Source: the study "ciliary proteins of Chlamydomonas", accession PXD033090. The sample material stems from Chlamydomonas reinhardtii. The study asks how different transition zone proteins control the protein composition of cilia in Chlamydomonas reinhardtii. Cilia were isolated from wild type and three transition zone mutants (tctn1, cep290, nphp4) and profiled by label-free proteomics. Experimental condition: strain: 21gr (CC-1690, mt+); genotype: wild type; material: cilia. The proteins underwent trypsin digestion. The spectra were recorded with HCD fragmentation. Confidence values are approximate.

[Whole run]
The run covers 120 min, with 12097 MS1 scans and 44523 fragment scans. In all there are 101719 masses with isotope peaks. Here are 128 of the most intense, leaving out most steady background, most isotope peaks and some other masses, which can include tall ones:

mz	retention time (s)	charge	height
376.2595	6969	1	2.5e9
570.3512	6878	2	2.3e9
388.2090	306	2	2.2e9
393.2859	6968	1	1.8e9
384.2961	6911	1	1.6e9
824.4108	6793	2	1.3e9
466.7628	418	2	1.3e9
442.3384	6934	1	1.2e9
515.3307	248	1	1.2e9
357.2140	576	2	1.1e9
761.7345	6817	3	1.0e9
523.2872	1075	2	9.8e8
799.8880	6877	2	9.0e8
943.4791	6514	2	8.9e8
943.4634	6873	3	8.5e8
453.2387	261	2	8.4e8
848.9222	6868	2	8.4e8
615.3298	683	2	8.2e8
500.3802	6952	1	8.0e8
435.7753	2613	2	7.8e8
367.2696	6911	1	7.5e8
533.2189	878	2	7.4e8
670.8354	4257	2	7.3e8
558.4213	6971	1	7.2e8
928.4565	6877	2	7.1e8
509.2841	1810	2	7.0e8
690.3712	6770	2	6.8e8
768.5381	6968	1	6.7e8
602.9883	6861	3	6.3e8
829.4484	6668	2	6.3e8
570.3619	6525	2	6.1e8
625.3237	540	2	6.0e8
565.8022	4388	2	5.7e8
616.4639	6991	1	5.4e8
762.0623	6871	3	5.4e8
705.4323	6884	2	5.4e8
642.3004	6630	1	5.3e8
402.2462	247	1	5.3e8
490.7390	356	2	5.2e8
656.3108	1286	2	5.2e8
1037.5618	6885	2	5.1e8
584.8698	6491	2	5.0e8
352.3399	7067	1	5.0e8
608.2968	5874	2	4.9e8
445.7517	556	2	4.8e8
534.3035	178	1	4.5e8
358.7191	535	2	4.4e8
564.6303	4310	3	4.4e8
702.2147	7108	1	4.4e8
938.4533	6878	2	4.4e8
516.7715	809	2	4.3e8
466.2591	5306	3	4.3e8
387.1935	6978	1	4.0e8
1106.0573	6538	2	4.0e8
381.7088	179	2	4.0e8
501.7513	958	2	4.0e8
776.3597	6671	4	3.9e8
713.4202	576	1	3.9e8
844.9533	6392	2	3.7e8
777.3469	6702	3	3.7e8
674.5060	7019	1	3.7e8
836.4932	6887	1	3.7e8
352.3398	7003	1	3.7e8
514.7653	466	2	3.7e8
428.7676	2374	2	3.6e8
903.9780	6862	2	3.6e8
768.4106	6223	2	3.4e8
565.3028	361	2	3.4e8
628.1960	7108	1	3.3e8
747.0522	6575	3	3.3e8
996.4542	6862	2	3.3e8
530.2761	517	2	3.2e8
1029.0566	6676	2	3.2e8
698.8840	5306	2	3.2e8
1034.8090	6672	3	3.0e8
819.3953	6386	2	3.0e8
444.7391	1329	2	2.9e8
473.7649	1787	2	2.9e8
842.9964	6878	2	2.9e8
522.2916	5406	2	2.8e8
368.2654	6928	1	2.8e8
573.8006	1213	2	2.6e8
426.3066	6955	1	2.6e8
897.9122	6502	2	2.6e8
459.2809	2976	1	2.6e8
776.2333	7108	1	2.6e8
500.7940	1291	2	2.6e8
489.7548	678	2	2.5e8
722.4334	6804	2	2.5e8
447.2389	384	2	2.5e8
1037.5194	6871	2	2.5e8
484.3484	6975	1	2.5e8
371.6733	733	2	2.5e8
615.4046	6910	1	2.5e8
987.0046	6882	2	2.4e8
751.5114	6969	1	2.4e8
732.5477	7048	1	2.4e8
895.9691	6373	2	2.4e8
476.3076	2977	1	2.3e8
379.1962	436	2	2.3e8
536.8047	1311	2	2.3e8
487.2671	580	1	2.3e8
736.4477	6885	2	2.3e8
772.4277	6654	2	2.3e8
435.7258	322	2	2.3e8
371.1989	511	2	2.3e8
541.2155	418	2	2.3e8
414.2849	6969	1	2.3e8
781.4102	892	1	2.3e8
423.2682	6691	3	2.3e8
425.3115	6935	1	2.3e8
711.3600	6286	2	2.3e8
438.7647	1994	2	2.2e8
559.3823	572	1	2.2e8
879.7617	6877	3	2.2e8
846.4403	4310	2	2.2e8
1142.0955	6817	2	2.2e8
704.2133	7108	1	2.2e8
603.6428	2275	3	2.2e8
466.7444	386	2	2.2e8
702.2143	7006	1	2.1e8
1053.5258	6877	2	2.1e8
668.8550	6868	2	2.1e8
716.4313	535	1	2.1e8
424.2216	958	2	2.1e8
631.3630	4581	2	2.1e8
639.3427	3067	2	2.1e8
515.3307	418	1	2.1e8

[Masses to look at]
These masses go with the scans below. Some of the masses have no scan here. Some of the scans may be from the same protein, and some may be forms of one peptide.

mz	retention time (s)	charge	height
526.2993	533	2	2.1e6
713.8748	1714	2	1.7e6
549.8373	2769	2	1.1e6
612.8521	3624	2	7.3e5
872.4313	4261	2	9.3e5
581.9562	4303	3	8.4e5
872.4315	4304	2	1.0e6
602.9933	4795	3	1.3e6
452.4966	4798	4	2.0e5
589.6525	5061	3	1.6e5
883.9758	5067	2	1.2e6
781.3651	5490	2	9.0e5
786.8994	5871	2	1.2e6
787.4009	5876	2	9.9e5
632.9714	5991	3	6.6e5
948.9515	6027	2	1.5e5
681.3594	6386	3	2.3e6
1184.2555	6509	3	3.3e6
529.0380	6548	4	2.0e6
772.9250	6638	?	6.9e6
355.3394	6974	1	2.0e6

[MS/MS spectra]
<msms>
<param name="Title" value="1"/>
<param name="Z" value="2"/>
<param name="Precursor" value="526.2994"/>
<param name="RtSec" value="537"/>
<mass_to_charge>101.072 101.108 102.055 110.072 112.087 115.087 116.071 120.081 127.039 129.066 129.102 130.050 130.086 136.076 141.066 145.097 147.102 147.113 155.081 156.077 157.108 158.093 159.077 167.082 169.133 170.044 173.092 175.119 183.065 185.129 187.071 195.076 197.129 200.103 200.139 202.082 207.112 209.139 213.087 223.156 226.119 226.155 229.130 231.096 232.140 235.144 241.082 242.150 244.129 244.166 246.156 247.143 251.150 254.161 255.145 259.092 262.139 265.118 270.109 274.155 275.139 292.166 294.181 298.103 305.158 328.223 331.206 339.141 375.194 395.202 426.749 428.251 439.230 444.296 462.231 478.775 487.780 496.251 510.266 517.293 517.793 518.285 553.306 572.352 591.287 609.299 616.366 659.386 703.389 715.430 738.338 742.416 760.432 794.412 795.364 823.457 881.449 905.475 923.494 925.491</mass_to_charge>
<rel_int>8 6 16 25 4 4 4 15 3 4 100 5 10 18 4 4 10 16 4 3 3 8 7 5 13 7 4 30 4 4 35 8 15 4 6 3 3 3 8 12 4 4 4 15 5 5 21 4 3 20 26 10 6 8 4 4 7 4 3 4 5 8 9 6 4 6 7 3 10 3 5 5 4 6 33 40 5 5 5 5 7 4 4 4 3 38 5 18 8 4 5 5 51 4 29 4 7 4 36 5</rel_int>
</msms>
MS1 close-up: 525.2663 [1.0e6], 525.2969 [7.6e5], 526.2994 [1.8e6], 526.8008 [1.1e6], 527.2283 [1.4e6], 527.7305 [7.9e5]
Peak labels:
175.119,y1
232.140,y2
331.206,y3
444.296,y4
572.352,y5
659.386,y6
760.432,y7
923.494,y8
292.166,b2
157.108,y1-H2O
158.093,y1-NH3
742.416,y7-H2O
274.155,b2-H2O
275.139,b2-NH3
462.231,b4-H2O
101.108,a1
517.293,parent-H2O²⁺
428.251,SQLV internal
101.072,Q immonium
112.087,R-NH3 immonium
136.076,Y immonium
Proposed sequence: KYTSQLVGR
Confidence in the match: 0.99
Competing matches: none close
Source protein: Protein kinase domain-containing protein (CHLRE_03g164250v5, A0A2K3DWM0)

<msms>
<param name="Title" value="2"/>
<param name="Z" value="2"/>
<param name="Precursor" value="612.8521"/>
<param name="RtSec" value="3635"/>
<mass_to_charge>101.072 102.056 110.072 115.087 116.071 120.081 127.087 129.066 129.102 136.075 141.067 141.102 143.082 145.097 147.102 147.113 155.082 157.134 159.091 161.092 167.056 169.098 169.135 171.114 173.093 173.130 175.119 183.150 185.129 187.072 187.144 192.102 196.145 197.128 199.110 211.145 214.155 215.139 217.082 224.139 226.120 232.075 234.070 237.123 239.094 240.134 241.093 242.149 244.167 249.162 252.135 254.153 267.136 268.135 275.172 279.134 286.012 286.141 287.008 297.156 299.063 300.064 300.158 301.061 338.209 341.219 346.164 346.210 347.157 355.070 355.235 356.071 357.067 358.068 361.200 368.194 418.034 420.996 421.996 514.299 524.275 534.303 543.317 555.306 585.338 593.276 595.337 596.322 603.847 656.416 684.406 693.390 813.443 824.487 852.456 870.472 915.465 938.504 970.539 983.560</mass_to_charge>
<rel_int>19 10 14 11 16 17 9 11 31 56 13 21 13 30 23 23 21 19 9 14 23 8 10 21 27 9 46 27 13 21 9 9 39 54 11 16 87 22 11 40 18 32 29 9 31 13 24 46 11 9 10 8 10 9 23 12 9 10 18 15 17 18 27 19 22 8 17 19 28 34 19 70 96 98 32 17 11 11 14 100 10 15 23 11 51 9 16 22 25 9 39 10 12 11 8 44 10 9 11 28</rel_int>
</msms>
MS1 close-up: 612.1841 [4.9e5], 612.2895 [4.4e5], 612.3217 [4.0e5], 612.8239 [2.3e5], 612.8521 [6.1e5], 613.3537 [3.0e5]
Peak labels:
147.113,y1
275.172,y3
346.210,y4
514.299,y6
585.338,y7
684.406,y8
813.443,y9
870.472,y10
983.560,y11
242.149,b2
355.235,b3
129.102,y1-H2O
852.456,y10-H2O
224.139,b2-H2O
338.209,b3-NH3
524.275,b5-NH3
693.390,b7-H2O
101.072,a1
214.155,a2
603.847,parent-H2O²⁺
240.134,APA internal
286.141,GEV internal
297.156,PAAG internal
300.158,LGE internal
368.194,PAAGA internal
102.056,E immonium
Proposed sequence: QLLGEVAPAAGAK
Confidence in the match: 0.99
Competing matches: none close
Source protein: Protein kinase domain-containing protein (CHLRE_03g164250v5, A0A2K3DWM0)

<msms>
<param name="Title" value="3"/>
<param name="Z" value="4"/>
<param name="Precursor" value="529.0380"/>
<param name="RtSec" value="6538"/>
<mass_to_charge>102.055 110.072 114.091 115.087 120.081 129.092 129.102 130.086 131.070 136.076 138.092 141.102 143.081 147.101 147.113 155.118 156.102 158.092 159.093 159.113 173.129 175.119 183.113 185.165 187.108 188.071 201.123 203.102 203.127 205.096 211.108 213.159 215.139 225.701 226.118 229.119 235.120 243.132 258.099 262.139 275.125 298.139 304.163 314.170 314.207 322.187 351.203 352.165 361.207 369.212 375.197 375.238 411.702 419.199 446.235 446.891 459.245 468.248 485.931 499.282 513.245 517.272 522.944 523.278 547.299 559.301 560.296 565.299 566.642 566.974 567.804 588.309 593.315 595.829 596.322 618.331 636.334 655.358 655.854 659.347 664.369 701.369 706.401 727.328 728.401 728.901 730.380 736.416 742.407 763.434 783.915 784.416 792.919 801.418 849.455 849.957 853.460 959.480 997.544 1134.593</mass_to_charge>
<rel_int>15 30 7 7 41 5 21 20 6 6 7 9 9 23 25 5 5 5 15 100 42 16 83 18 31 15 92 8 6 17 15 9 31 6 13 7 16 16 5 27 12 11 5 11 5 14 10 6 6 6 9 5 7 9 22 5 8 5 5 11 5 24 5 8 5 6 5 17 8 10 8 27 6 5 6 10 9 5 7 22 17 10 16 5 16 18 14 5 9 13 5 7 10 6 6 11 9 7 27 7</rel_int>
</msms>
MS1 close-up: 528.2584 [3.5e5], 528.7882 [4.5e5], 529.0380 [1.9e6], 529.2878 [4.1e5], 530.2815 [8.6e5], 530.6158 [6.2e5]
Peak labels:
147.113,y1
262.139,y2
361.207,y3
565.299,y5
664.369,y6
763.434,y7
997.544,y9
499.282,y9²⁺
1134.593,y10
567.804,y10²⁺
636.334,y11²⁺
728.401,y13²⁺
485.931,y13³⁺
792.919,y14²⁺
849.455,y15²⁺
566.642,y15³⁺
229.119,b2
129.102,y1-H2O
130.086,y1-NH3
559.301,y10-NH3²⁺
783.915,y14-H2O²⁺
784.416,y14-NH3²⁺
211.108,b2-H2O
298.139,b3-H2O
102.055,a1
201.123,a2
304.163,VGF internal
314.170,LEA internal
322.187,ALH internal
459.245,ALHH internal
110.072,H immonium
120.081,F immonium
566.974,y15³⁺ 13C
728.901,y13²⁺ 13C
849.957,y15²⁺ 13C
Proposed sequence: EVSVLEALHHPHVVGFVDK selected as M+1
Confidence in the match: 0.99
Competing matches: none close
Source protein: Protein kinase domain-containing protein (CHLRE_03g164250v5, A0A2K3DWM0)

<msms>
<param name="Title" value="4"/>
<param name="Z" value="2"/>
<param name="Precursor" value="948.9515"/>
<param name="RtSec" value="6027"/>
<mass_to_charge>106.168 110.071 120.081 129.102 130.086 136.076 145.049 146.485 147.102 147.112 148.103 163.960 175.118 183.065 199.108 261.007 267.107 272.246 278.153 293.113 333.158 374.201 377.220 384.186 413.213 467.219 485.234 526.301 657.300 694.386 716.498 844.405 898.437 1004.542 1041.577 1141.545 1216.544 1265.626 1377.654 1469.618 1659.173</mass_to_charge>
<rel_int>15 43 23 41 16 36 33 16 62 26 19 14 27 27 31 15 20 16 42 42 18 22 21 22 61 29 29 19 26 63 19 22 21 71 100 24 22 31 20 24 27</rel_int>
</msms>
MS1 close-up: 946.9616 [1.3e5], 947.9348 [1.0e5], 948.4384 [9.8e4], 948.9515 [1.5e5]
Peak labels:
147.112,y1
278.153,y2
377.220,y3
1141.545,y11
1377.654,y13
293.113,b2
657.300,b5
129.102,y1-H2O
130.086,y1-NH3
110.071,H immonium
136.076,Y immonium
Proposed sequence: YEVQHVVGEGAYGMVMK
Confidence in the match: 0.90
Competing matches: none close
Source protein: Protein kinase domain-containing protein (CHLRE_03g164250v5, A0A2K3DWM0)

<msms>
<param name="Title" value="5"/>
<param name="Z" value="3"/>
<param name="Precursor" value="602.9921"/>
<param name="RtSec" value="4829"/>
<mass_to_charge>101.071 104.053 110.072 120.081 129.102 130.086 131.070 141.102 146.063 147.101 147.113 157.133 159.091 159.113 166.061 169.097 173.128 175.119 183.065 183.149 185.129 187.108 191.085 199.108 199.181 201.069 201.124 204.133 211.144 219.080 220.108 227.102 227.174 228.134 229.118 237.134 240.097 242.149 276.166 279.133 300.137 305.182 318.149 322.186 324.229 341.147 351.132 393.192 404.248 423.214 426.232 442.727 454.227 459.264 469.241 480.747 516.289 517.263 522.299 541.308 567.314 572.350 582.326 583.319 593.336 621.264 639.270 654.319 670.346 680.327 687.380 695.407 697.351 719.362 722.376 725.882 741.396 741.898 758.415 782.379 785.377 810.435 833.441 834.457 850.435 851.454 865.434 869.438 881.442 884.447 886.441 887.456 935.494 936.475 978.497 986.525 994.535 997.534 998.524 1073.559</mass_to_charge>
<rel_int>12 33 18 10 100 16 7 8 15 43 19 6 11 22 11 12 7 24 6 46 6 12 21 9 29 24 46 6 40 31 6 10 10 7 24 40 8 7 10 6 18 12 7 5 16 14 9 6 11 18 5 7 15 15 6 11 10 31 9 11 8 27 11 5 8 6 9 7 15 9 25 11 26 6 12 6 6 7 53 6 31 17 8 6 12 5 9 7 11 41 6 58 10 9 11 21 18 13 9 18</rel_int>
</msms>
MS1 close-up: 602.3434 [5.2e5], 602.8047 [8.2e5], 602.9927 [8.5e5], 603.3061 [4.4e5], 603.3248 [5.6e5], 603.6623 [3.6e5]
Peak labels:
147.113,y1
404.248,y4
541.308,y5
670.346,y6
785.377,y7
393.192,y7²⁺
884.447,y8
442.727,y8²⁺
997.534,y9
725.882,y13²⁺
229.118,b2
697.351,b6
810.435,b7
129.102,y1-H2O
130.086,y1-NH3
680.327,b6-NH3
201.124,a2
341.147,PEN internal
454.227,PENL internal
469.241,KPEN internal
567.314,PENLL internal
110.072,H immonium
Proposed sequence: DIKPENLLVDEHGTVK
Confidence in the match: 0.99
Competing matches: none close
Source protein: Protein kinase domain-containing protein (CHLRE_03g164250v5, A0A2K3DWM0)
Probably mixed in: MSVEADINGLR, charge 2, m/z 602.80; its peaks: y1 175.119, b2 219.080, b3 318.149, y4 459.264, y5 572.350, y6 687.380, y7 758.415, y8 887.456, y9 986.525, y10 1073.559

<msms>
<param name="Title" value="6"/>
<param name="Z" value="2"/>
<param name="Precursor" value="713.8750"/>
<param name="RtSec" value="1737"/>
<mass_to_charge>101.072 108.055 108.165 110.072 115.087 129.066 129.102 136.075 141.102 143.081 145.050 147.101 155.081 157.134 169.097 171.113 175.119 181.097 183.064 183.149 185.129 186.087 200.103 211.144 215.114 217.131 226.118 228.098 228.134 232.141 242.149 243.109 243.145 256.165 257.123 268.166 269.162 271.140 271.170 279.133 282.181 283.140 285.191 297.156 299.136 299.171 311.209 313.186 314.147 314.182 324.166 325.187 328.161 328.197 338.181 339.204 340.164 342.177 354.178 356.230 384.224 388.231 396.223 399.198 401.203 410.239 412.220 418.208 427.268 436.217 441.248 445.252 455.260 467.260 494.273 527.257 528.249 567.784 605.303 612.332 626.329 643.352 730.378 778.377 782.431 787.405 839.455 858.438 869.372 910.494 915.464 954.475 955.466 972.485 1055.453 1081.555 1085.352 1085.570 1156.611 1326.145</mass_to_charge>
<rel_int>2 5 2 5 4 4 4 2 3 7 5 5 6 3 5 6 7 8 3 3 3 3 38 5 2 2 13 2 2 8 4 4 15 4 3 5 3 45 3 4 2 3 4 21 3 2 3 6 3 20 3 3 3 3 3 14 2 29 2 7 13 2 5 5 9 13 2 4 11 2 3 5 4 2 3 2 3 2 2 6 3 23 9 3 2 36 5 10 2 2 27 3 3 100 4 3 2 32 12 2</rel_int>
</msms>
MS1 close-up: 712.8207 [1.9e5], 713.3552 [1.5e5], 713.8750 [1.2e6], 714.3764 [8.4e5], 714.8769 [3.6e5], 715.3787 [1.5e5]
Peak labels:
175.119,y1
232.141,y2
388.231,y4
445.252,y5
643.352,y7
730.378,y8
787.405,y9
858.438,y10
915.464,y11
972.485,y12
1085.570,y13
1156.611,y14
143.081,b2
200.103,b3
271.140,b4
342.177,b5
455.260,b6
215.114,y2-NH3
314.182,y3-NH3
626.329,y7-NH3
954.475,y12-H2O
955.466,y12-NH3
324.166,b5-H2O
494.273,b7-H2O
115.087,a2
243.145,a4
427.268,a6
101.072,AG-CO internal
129.066,AG internal
157.134,AL-CO internal
171.113,LG internal
185.129,AL internal
186.087,GGA internal
228.134,LGG internal
242.149,ALG internal
243.109,GGAG internal
256.165,AAL internal
299.171,ALGG internal
313.186,GAAL internal
412.220,PTGGV internal
Proposed sequence: AAGAALGGAGSPTGGVGR
Confidence in the match: 0.99
Competing matches: none close
Source protein: Protein kinase domain-containing protein (CHLRE_03g164250v5, A0A2K3DWM0)

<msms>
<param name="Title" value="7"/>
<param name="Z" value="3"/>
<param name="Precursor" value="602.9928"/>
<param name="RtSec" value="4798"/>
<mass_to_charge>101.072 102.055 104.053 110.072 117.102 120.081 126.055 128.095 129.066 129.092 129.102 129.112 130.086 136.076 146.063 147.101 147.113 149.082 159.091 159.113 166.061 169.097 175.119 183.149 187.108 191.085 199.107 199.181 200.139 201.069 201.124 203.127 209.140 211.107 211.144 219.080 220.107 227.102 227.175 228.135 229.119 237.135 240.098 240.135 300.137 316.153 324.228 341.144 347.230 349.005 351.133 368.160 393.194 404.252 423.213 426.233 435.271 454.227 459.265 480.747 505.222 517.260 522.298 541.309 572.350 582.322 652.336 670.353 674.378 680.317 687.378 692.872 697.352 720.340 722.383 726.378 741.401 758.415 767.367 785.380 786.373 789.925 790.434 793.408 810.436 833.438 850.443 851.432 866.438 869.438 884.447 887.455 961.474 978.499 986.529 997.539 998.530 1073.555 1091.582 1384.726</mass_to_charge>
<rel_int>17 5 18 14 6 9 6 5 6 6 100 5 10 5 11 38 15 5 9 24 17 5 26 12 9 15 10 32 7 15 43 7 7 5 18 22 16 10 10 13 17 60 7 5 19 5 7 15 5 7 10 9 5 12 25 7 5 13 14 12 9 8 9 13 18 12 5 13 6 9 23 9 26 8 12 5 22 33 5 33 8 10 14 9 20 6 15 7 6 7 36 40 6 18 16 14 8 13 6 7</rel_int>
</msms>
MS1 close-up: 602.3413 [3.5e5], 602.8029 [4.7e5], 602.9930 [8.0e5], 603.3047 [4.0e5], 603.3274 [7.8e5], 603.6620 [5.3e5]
Same precursor as scan 5. Shared peaks include that scan's y1, y4, y5, y6, y7, y7²⁺, y8 and y9.
Peak labels:
147.113,y1
347.230,y3
404.252,y4
541.309,y5
670.353,y6
785.380,y7
393.194,y7²⁺
884.447,y8
997.539,y9
789.925,y14²⁺
229.119,b2
697.352,b6
810.436,b7
129.102,y1-H2O
130.086,y1-NH3
652.336,y6-H2O
767.367,y7-H2O
866.438,y8-H2O
211.107,b2-H2O
793.408,b7-NH3
201.124,a2
341.144,PEN internal
454.227,PENL internal
102.055,E immonium
110.072,H immonium
Proposed sequence: DIKPENLLVDEHGTVK
Confidence in the match: 0.98
Competing matches: none close
Source protein: Protein kinase domain-containing protein (CHLRE_03g164250v5, A0A2K3DWM0)

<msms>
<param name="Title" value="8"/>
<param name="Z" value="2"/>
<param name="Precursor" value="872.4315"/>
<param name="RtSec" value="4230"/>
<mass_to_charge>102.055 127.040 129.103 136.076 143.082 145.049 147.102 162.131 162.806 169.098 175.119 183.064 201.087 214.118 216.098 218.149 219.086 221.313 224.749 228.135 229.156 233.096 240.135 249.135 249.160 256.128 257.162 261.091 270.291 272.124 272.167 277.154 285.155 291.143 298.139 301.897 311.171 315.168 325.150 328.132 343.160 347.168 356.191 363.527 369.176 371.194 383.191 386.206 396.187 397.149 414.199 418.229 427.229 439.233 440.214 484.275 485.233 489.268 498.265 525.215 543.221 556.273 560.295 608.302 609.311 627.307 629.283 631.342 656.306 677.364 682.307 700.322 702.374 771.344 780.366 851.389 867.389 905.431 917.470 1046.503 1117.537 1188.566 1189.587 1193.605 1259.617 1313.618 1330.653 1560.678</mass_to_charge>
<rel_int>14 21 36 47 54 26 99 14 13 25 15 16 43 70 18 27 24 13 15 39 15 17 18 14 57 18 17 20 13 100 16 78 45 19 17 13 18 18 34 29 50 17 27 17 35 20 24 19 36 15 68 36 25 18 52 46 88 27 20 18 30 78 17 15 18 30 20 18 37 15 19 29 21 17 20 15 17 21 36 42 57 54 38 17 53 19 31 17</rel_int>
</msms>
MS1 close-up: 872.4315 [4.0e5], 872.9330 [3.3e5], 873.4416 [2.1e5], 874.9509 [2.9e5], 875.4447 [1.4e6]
Peak labels:
218.149,y2
418.229,y4
489.268,y5
560.295,y6
631.342,y7
702.374,y8
917.470,y10
1046.503,y11
1117.537,y12
1188.566,y13
1259.617,y14
1330.653,y15
143.082,b2
214.118,b3
343.160,b4
414.199,b5
485.233,b6
556.273,b7
627.307,b8
129.103,y1-H2O
1313.618,y15-NH3
325.150,b4-H2O
396.187,b5-H2O
315.168,a4
272.124,AAE internal
285.155,AAAA internal
102.055,E immonium
Proposed sequence: AAAEAAAAAESQAAAAAEAK
Confidence in the match: 0.99
Competing matches: none close
Source protein: Protein kinase domain-containing protein (CHLRE_03g164250v5, A0A2K3DWM0)

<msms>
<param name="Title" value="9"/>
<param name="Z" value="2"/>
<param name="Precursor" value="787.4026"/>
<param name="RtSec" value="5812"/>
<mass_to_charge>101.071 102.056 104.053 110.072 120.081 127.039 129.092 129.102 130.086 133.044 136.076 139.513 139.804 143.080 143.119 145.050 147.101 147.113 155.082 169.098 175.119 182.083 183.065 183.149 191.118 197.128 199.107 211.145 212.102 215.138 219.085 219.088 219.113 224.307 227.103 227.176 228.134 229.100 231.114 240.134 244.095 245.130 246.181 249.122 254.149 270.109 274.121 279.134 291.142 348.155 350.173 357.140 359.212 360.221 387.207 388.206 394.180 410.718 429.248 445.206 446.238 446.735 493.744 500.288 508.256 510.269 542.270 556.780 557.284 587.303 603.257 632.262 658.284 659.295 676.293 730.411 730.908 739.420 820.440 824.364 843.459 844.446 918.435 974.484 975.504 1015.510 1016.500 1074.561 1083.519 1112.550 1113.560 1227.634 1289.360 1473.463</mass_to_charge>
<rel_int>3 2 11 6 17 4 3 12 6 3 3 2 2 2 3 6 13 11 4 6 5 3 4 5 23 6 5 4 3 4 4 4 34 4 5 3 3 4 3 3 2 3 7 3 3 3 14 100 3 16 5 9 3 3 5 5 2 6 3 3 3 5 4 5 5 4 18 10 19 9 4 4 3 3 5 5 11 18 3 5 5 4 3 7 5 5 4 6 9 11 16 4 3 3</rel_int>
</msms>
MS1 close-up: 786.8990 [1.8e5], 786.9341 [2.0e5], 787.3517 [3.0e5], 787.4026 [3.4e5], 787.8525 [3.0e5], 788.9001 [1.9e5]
Peak labels:
147.113,y1
918.435,y9
1015.510,y10
508.256,y10²⁺
1112.550,y11
556.780,y11²⁺
219.113,b2
348.155,b3
129.102,y1-H2O
130.086,y1-NH3
191.118,a2
254.149,PGV internal
101.071,Q immonium
102.056,E immonium
120.081,F immonium
557.284,y11²⁺ 13C
1113.560,y11 13C
Proposed sequence: AFELPPGVTQEDAAK selected as M+1
Confidence in the match: 0.75
Competing matches: none of these, probability 0.25
Source protein: Protein kinase domain-containing protein (CHLRE_03g164250v5, A0A2K3DWM0), if the peptide is right

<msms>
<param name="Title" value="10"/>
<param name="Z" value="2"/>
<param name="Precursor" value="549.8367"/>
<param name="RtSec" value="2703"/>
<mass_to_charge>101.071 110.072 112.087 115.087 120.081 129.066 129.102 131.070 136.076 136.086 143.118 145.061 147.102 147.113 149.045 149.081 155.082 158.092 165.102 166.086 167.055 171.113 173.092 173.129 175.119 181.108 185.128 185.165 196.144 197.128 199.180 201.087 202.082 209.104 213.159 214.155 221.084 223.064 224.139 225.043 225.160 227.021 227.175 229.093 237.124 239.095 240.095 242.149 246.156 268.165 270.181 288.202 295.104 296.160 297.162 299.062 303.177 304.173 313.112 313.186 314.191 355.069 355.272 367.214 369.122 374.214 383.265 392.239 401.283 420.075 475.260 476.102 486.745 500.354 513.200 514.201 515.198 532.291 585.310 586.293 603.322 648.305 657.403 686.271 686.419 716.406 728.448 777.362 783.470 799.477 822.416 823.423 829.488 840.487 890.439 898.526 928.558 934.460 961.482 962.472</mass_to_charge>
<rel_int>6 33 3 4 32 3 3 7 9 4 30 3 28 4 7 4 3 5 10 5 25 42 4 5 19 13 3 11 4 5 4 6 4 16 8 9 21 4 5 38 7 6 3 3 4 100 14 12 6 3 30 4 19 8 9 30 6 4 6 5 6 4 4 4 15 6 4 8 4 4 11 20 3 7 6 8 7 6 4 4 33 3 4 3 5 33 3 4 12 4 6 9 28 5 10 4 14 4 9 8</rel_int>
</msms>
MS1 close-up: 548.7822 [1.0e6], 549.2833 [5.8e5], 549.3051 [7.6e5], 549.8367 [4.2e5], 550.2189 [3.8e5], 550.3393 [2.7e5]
Peak labels:
175.119,y1
246.156,y2
374.214,y3
475.260,y4
603.322,y5
716.406,y6
829.488,y7
928.558,y8
171.113,b2
270.181,b3
383.265,b4
158.092,y1-NH3
585.310,y5-H2O
586.293,y5-NH3
143.118,a2
355.272,a4
101.071,Q immonium
112.087,R-NH3 immonium
Proposed sequence: AVVLIQTQAR
Confidence in the match: 0.99
Competing matches: none close
Source protein: Protein kinase domain-containing protein (CHLRE_03g164250v5, A0A2K3DWM0)

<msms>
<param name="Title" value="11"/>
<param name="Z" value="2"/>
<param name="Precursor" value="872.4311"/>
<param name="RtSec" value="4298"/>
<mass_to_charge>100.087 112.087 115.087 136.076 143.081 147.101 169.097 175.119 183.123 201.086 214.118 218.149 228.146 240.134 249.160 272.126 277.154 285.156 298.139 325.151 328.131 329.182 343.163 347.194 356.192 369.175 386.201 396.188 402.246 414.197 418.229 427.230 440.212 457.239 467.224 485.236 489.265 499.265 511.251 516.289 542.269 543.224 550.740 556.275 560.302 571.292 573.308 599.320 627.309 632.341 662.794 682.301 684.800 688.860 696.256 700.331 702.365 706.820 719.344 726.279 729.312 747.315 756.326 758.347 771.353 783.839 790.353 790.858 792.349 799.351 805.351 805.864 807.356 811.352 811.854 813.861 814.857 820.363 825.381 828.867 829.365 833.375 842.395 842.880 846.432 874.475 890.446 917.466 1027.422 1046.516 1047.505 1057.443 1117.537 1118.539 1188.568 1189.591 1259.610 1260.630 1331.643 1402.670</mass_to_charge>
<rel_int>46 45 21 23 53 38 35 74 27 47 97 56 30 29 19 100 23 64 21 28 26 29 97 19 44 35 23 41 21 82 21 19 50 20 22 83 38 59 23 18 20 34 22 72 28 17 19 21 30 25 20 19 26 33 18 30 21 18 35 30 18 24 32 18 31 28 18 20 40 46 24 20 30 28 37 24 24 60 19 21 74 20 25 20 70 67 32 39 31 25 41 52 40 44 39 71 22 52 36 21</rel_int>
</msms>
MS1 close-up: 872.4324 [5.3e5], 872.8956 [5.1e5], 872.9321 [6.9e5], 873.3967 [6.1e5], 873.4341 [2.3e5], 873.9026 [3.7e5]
Same precursor as scan 8. Shared peaks include that scan's y5, y6, y8, y10, y11, y12, y13 and y14.
Peak labels:
218.149,y2
347.194,y3
418.229,y4
489.265,y5
560.302,y6
702.365,y8
917.466,y10
1046.516,y11
1117.537,y12
1188.568,y13
1259.610,y14
143.081,b2
214.118,b3
343.163,b4
414.197,b5
485.236,b6
556.275,b7
627.309,b8
329.182,y3-H2O
325.151,b4-H2O
396.188,b5-H2O
467.224,b6-H2O
115.087,a2
386.201,a5
457.239,a6
272.126,AAE internal
285.156,AAAA internal
1118.539,y12 13C
Proposed sequence: AAAEAAAAAESQAAAAAEAK
Confidence in the match: 0.99
Competing matches: none close
Source protein: Protein kinase domain-containing protein (CHLRE_03g164250v5, A0A2K3DWM0)

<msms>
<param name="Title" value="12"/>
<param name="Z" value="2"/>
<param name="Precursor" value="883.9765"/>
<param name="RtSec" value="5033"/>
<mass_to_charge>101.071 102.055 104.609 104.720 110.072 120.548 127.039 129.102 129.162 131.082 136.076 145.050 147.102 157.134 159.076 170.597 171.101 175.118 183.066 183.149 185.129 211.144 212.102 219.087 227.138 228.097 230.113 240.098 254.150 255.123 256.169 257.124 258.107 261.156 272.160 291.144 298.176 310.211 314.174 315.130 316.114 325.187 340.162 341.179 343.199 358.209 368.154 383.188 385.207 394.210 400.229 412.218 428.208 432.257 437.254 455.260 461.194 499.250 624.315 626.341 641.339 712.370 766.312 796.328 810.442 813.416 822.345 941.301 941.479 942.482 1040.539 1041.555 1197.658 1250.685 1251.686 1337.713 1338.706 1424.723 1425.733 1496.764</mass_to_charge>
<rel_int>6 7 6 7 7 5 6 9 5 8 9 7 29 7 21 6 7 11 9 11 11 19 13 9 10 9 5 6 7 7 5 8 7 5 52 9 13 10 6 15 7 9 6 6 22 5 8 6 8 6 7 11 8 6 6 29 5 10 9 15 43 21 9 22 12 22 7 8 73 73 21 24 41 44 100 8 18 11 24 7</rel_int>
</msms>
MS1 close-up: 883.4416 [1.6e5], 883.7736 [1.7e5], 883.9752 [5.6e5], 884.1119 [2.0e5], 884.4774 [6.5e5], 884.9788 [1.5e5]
Peak labels:
175.118,y1
400.229,y4
641.339,y7
712.370,y8
813.416,y9
941.479,y11
1040.539,y12
1250.685,y14
1337.713,y15
159.076,b2
272.160,b3
343.199,b4
1424.723,b17
624.315,y7-NH3
254.150,b3-H2O
325.187,b4-H2O
412.218,b5-H2O
499.250,b6-H2O
131.082,a2
212.102,GAT-H2O internal
230.113,GAT internal
298.176,SPL internal
310.211,PLV internal
341.179,ATAP internal
385.207,SSPL internal
942.482,y11 13C
Proposed sequence: SALASSPLVGATAPGSGPAR
Confidence in the match: 0.99
Competing matches: none close
Source protein: Protein kinase domain-containing protein (CHLRE_03g164250v5, A0A2K3DWM0)

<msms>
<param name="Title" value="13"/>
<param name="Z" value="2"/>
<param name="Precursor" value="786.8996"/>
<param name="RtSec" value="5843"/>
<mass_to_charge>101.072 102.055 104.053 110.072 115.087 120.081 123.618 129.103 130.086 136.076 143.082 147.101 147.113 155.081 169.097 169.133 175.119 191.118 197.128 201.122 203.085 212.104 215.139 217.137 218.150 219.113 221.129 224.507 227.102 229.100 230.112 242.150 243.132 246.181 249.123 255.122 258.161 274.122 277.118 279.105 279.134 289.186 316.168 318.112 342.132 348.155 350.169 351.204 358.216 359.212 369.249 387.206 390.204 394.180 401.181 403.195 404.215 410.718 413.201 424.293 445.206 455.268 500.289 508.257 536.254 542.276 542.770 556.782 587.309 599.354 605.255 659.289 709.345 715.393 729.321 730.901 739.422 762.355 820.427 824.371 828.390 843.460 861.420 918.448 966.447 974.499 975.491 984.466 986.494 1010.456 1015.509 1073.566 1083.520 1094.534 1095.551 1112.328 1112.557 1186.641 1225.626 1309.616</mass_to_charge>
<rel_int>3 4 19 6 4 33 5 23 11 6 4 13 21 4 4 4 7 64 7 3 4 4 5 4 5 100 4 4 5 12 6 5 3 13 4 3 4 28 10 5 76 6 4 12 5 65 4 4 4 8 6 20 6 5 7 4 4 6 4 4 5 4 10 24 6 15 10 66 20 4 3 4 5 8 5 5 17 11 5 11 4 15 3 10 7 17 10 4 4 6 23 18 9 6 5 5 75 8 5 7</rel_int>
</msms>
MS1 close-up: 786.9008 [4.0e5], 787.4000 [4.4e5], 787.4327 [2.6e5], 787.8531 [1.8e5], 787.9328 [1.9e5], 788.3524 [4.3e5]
Peak labels:
147.113,y1
218.150,y2
289.186,y3
404.215,y4
762.355,y7
861.420,y8
918.448,y9
1015.509,y10
508.257,y10²⁺
1112.557,y11
556.782,y11²⁺
1225.626,y12
219.113,b2
348.155,b3
129.103,y1-H2O
130.086,y1-NH3
201.122,y2-NH3
1094.534,y11-H2O
1095.551,y11-NH3
191.118,a2
115.087,AA-CO internal
143.082,AA internal
155.081,PG internal
212.104,TQ-H2O internal
215.139,EL-CO internal
230.112,TQ internal
243.132,EL internal
249.123,FE-CO internal
277.118,FE internal
351.204,PPGV internal
390.204,FEL internal
101.072,Q immonium
102.055,E immonium
120.081,F immonium
Proposed sequence: AFELPPGVTQEDAAK
Confidence in the match: 0.99
Competing matches: none close
Source protein: Protein kinase domain-containing protein (CHLRE_03g164250v5, A0A2K3DWM0)

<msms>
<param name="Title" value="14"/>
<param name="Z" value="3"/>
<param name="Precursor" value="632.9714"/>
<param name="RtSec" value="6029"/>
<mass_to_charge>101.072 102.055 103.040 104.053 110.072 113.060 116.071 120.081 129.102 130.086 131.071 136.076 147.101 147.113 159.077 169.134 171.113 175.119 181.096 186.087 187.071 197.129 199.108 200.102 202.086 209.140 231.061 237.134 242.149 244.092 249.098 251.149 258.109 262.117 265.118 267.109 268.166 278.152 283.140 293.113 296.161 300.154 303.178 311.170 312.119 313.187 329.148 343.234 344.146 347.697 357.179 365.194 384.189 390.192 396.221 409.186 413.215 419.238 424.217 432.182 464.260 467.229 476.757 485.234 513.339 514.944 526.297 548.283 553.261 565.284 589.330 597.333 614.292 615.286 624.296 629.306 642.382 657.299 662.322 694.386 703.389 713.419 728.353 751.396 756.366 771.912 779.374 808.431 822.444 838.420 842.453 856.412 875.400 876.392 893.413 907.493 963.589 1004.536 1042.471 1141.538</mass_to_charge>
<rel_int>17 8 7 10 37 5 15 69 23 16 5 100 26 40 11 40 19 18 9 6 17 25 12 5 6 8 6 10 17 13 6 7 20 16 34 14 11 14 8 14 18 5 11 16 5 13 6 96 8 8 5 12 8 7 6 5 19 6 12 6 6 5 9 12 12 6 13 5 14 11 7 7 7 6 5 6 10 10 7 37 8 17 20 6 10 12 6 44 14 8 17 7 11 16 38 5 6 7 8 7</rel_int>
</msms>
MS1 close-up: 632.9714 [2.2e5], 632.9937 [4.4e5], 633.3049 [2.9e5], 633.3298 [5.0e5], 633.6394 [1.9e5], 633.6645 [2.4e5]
The same neutral mass as scan 4, in a different charge state and at about the same time. The peaks in common include that scan's b2, b5, y1, y2 and y11.
Peak labels:
147.113,y1
278.152,y2
565.284,y5
728.353,y6
856.412,y8
1042.471,y10
1141.538,y11
293.113,b2
657.299,b5
756.366,b6
129.102,y1-H2O
130.086,y1-NH3
265.118,a2
629.306,a5
244.092,GEG internal
258.109,EGA internal
365.194,VQH internal
464.260,VQHV internal
101.072,Q immonium
102.055,E immonium
104.053,M immonium
110.072,H immonium
136.076,Y immonium
Proposed sequence: YEVQHVVGEGAYGMVMK
Confidence in the match: 0.99
Competing matches: none close
Source protein: Protein kinase domain-containing protein (CHLRE_03g164250v5, A0A2K3DWM0)
Probably mixed in: TPTGQFFNPVNPALHEK, charge 3, m/z 633.00; its peaks: b2 199.108, b3 300.154, b4 357.179, y3 413.215, b5 485.234, y4 526.297, y5 597.333, y6 694.386, b7 779.374, y7 808.431, b8 893.413, y8 907.493

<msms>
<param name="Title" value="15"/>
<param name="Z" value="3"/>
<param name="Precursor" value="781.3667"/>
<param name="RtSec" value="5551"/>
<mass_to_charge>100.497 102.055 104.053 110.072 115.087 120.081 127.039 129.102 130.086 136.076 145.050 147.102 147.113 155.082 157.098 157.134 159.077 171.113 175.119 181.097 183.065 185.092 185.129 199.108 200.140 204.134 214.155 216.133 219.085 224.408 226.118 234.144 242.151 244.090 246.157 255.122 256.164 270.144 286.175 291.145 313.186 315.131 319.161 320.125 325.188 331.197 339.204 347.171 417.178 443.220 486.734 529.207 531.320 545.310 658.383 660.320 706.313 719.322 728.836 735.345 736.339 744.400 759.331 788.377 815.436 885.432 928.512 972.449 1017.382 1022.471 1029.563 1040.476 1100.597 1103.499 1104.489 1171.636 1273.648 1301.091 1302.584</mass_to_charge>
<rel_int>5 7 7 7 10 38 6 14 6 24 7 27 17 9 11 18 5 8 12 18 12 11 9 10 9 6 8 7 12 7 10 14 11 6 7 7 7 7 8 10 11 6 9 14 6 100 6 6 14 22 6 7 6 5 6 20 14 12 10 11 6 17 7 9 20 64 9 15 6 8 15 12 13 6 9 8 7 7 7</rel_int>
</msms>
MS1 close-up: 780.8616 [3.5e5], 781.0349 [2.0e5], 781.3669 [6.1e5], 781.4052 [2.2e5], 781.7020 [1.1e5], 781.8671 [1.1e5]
Peak labels:
175.119,y1
246.157,y2
660.320,y7
788.377,y9
885.432,y10
443.220,y10²⁺
486.734,y11²⁺
1103.499,y12
185.092,b2
735.345,b8
1040.476,b11
728.836,b15²⁺
1022.471,b11-H2O
157.098,a2
226.118,GPA internal
320.125,TMS internal
417.178,SPTM internal
104.053,M immonium
110.072,H immonium
120.081,F immonium
Proposed sequence: SPHSTGPAFASPTMSPGAGGGWGAR selected as M+1
Confidence in the match: 0.90
Competing matches: none close
Source protein: Protein kinase domain-containing protein (CHLRE_03g164250v5, A0A2K3DWM0)

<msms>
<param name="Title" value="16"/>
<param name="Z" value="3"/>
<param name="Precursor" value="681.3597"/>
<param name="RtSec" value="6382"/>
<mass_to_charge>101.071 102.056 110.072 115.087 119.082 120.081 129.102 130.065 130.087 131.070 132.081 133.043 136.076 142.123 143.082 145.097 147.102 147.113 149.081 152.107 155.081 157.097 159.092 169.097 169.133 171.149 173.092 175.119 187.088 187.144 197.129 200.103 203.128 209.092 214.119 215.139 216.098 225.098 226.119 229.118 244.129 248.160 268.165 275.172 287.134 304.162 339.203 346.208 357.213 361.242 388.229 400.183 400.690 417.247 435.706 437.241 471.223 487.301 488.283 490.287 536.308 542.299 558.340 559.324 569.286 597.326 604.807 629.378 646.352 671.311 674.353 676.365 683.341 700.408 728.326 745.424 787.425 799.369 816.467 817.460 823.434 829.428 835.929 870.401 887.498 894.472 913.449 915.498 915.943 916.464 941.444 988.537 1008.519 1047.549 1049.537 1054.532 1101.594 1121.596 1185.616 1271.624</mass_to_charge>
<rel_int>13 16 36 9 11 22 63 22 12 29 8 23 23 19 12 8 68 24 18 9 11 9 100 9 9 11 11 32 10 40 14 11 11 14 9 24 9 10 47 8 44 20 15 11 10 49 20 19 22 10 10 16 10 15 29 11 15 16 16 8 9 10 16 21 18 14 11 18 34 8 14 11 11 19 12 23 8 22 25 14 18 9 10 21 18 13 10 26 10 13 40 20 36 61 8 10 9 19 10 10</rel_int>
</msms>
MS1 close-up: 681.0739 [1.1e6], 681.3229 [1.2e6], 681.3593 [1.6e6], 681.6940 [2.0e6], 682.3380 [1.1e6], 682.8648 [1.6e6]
Peak labels:
147.113,y1
275.172,y2
346.208,y3
417.247,y4
488.283,y5
559.324,y6
646.352,y7
745.424,y8
816.467,y9
887.498,y10
988.537,y11
671.311,b7
728.326,b8
799.369,b9
400.183,b9²⁺
870.401,b10
435.706,b10²⁺
941.444,b11
471.223,b11²⁺
1054.532,b12
129.102,y1-H2O
130.087,y1-NH3
542.299,y6-NH3
569.286,b13-H2O²⁺
604.807,b14-H2O²⁺
913.449,a11
200.103,GAA internal
214.119,AAA internal
226.119,TAA-H2O internal
244.129,TAA internal
357.213,AALT internal
101.071,Q immonium
102.056,E immonium
Proposed sequence: GREEGAAGAAALTAAVSAAAAQK
Confidence in the match: 0.99
Competing matches: none close
Source protein: Protein kinase domain-containing protein (CHLRE_03g164250v5, A0A2K3DWM0)

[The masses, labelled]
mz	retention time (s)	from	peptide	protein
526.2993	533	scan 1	KYTSQLVGR	Protein kinase domain-containing protein (A0A2K3DWM0)
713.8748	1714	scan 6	AAGAALGGAGSPTGGVGR	Protein kinase domain-containing protein (A0A2K3DWM0)
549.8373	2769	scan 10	AVVLIQTQAR	Protein kinase domain-containing protein (A0A2K3DWM0)
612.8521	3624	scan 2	QLLGEVAPAAGAK	Protein kinase domain-containing protein (A0A2K3DWM0)
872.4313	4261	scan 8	AAAEAAAAAESQAAAAAEAK	Protein kinase domain-containing protein (A0A2K3DWM0)
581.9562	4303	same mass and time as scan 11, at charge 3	AAAEAAAAAESQAAAAAEAK	Protein kinase domain-containing protein (A0A2K3DWM0)
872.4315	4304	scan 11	AAAEAAAAAESQAAAAAEAK	Protein kinase domain-containing protein (A0A2K3DWM0)
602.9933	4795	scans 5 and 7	DIKPENLLVDEHGTVK	Protein kinase domain-containing protein (A0A2K3DWM0)
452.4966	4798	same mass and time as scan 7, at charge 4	DIKPENLLVDEHGTVK	Protein kinase domain-containing protein (A0A2K3DWM0)
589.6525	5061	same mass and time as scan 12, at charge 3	SALASSPLVGATAPGSGPAR	Protein kinase domain-containing protein (A0A2K3DWM0)
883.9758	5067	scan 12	SALASSPLVGATAPGSGPAR	Protein kinase domain-containing protein (A0A2K3DWM0)
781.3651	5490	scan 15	SPHSTGPAFASPTMSPGAGGGWGAR selected as M+1	Protein kinase domain-containing protein (A0A2K3DWM0)
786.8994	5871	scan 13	AFELPPGVTQEDAAK	Protein kinase domain-containing protein (A0A2K3DWM0)
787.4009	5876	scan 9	AFELPPGVTQEDAAK selected as M+1 (uncertain)	Protein kinase domain-containing protein (A0A2K3DWM0), if the peptide is right
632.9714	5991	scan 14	YEVQHVVGEGAYGMVMK	Protein kinase domain-containing protein (A0A2K3DWM0)
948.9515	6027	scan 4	YEVQHVVGEGAYGMVMK	Protein kinase domain-containing protein (A0A2K3DWM0)
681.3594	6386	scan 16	GREEGAAGAAALTAAVSAAAAQK	Protein kinase domain-containing protein (A0A2K3DWM0)
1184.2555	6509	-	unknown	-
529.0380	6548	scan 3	EVSVLEALHHPHVVGFVDK selected as M+1	Protein kinase domain-containing protein (A0A2K3DWM0)
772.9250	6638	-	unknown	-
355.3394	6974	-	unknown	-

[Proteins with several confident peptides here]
- Scans 1, 2, 3, 4, 5, 6, 7, 8, 10, 11, 12, 13, 14, 15 and 16: 12 peptides of Protein kinase domain-containing protein (CHLRE_03g164250v5, A0A2K3DWM0). These scans cover residues 256-264, 369-393, 522-534, 546-563, 876-895, 1076-1090, 1156-1165, 1179-1201, 1498-1514, 1550-1568, 1625-1640 and 1923-1942 of its 2094 residues. Scan 9 may belong here too.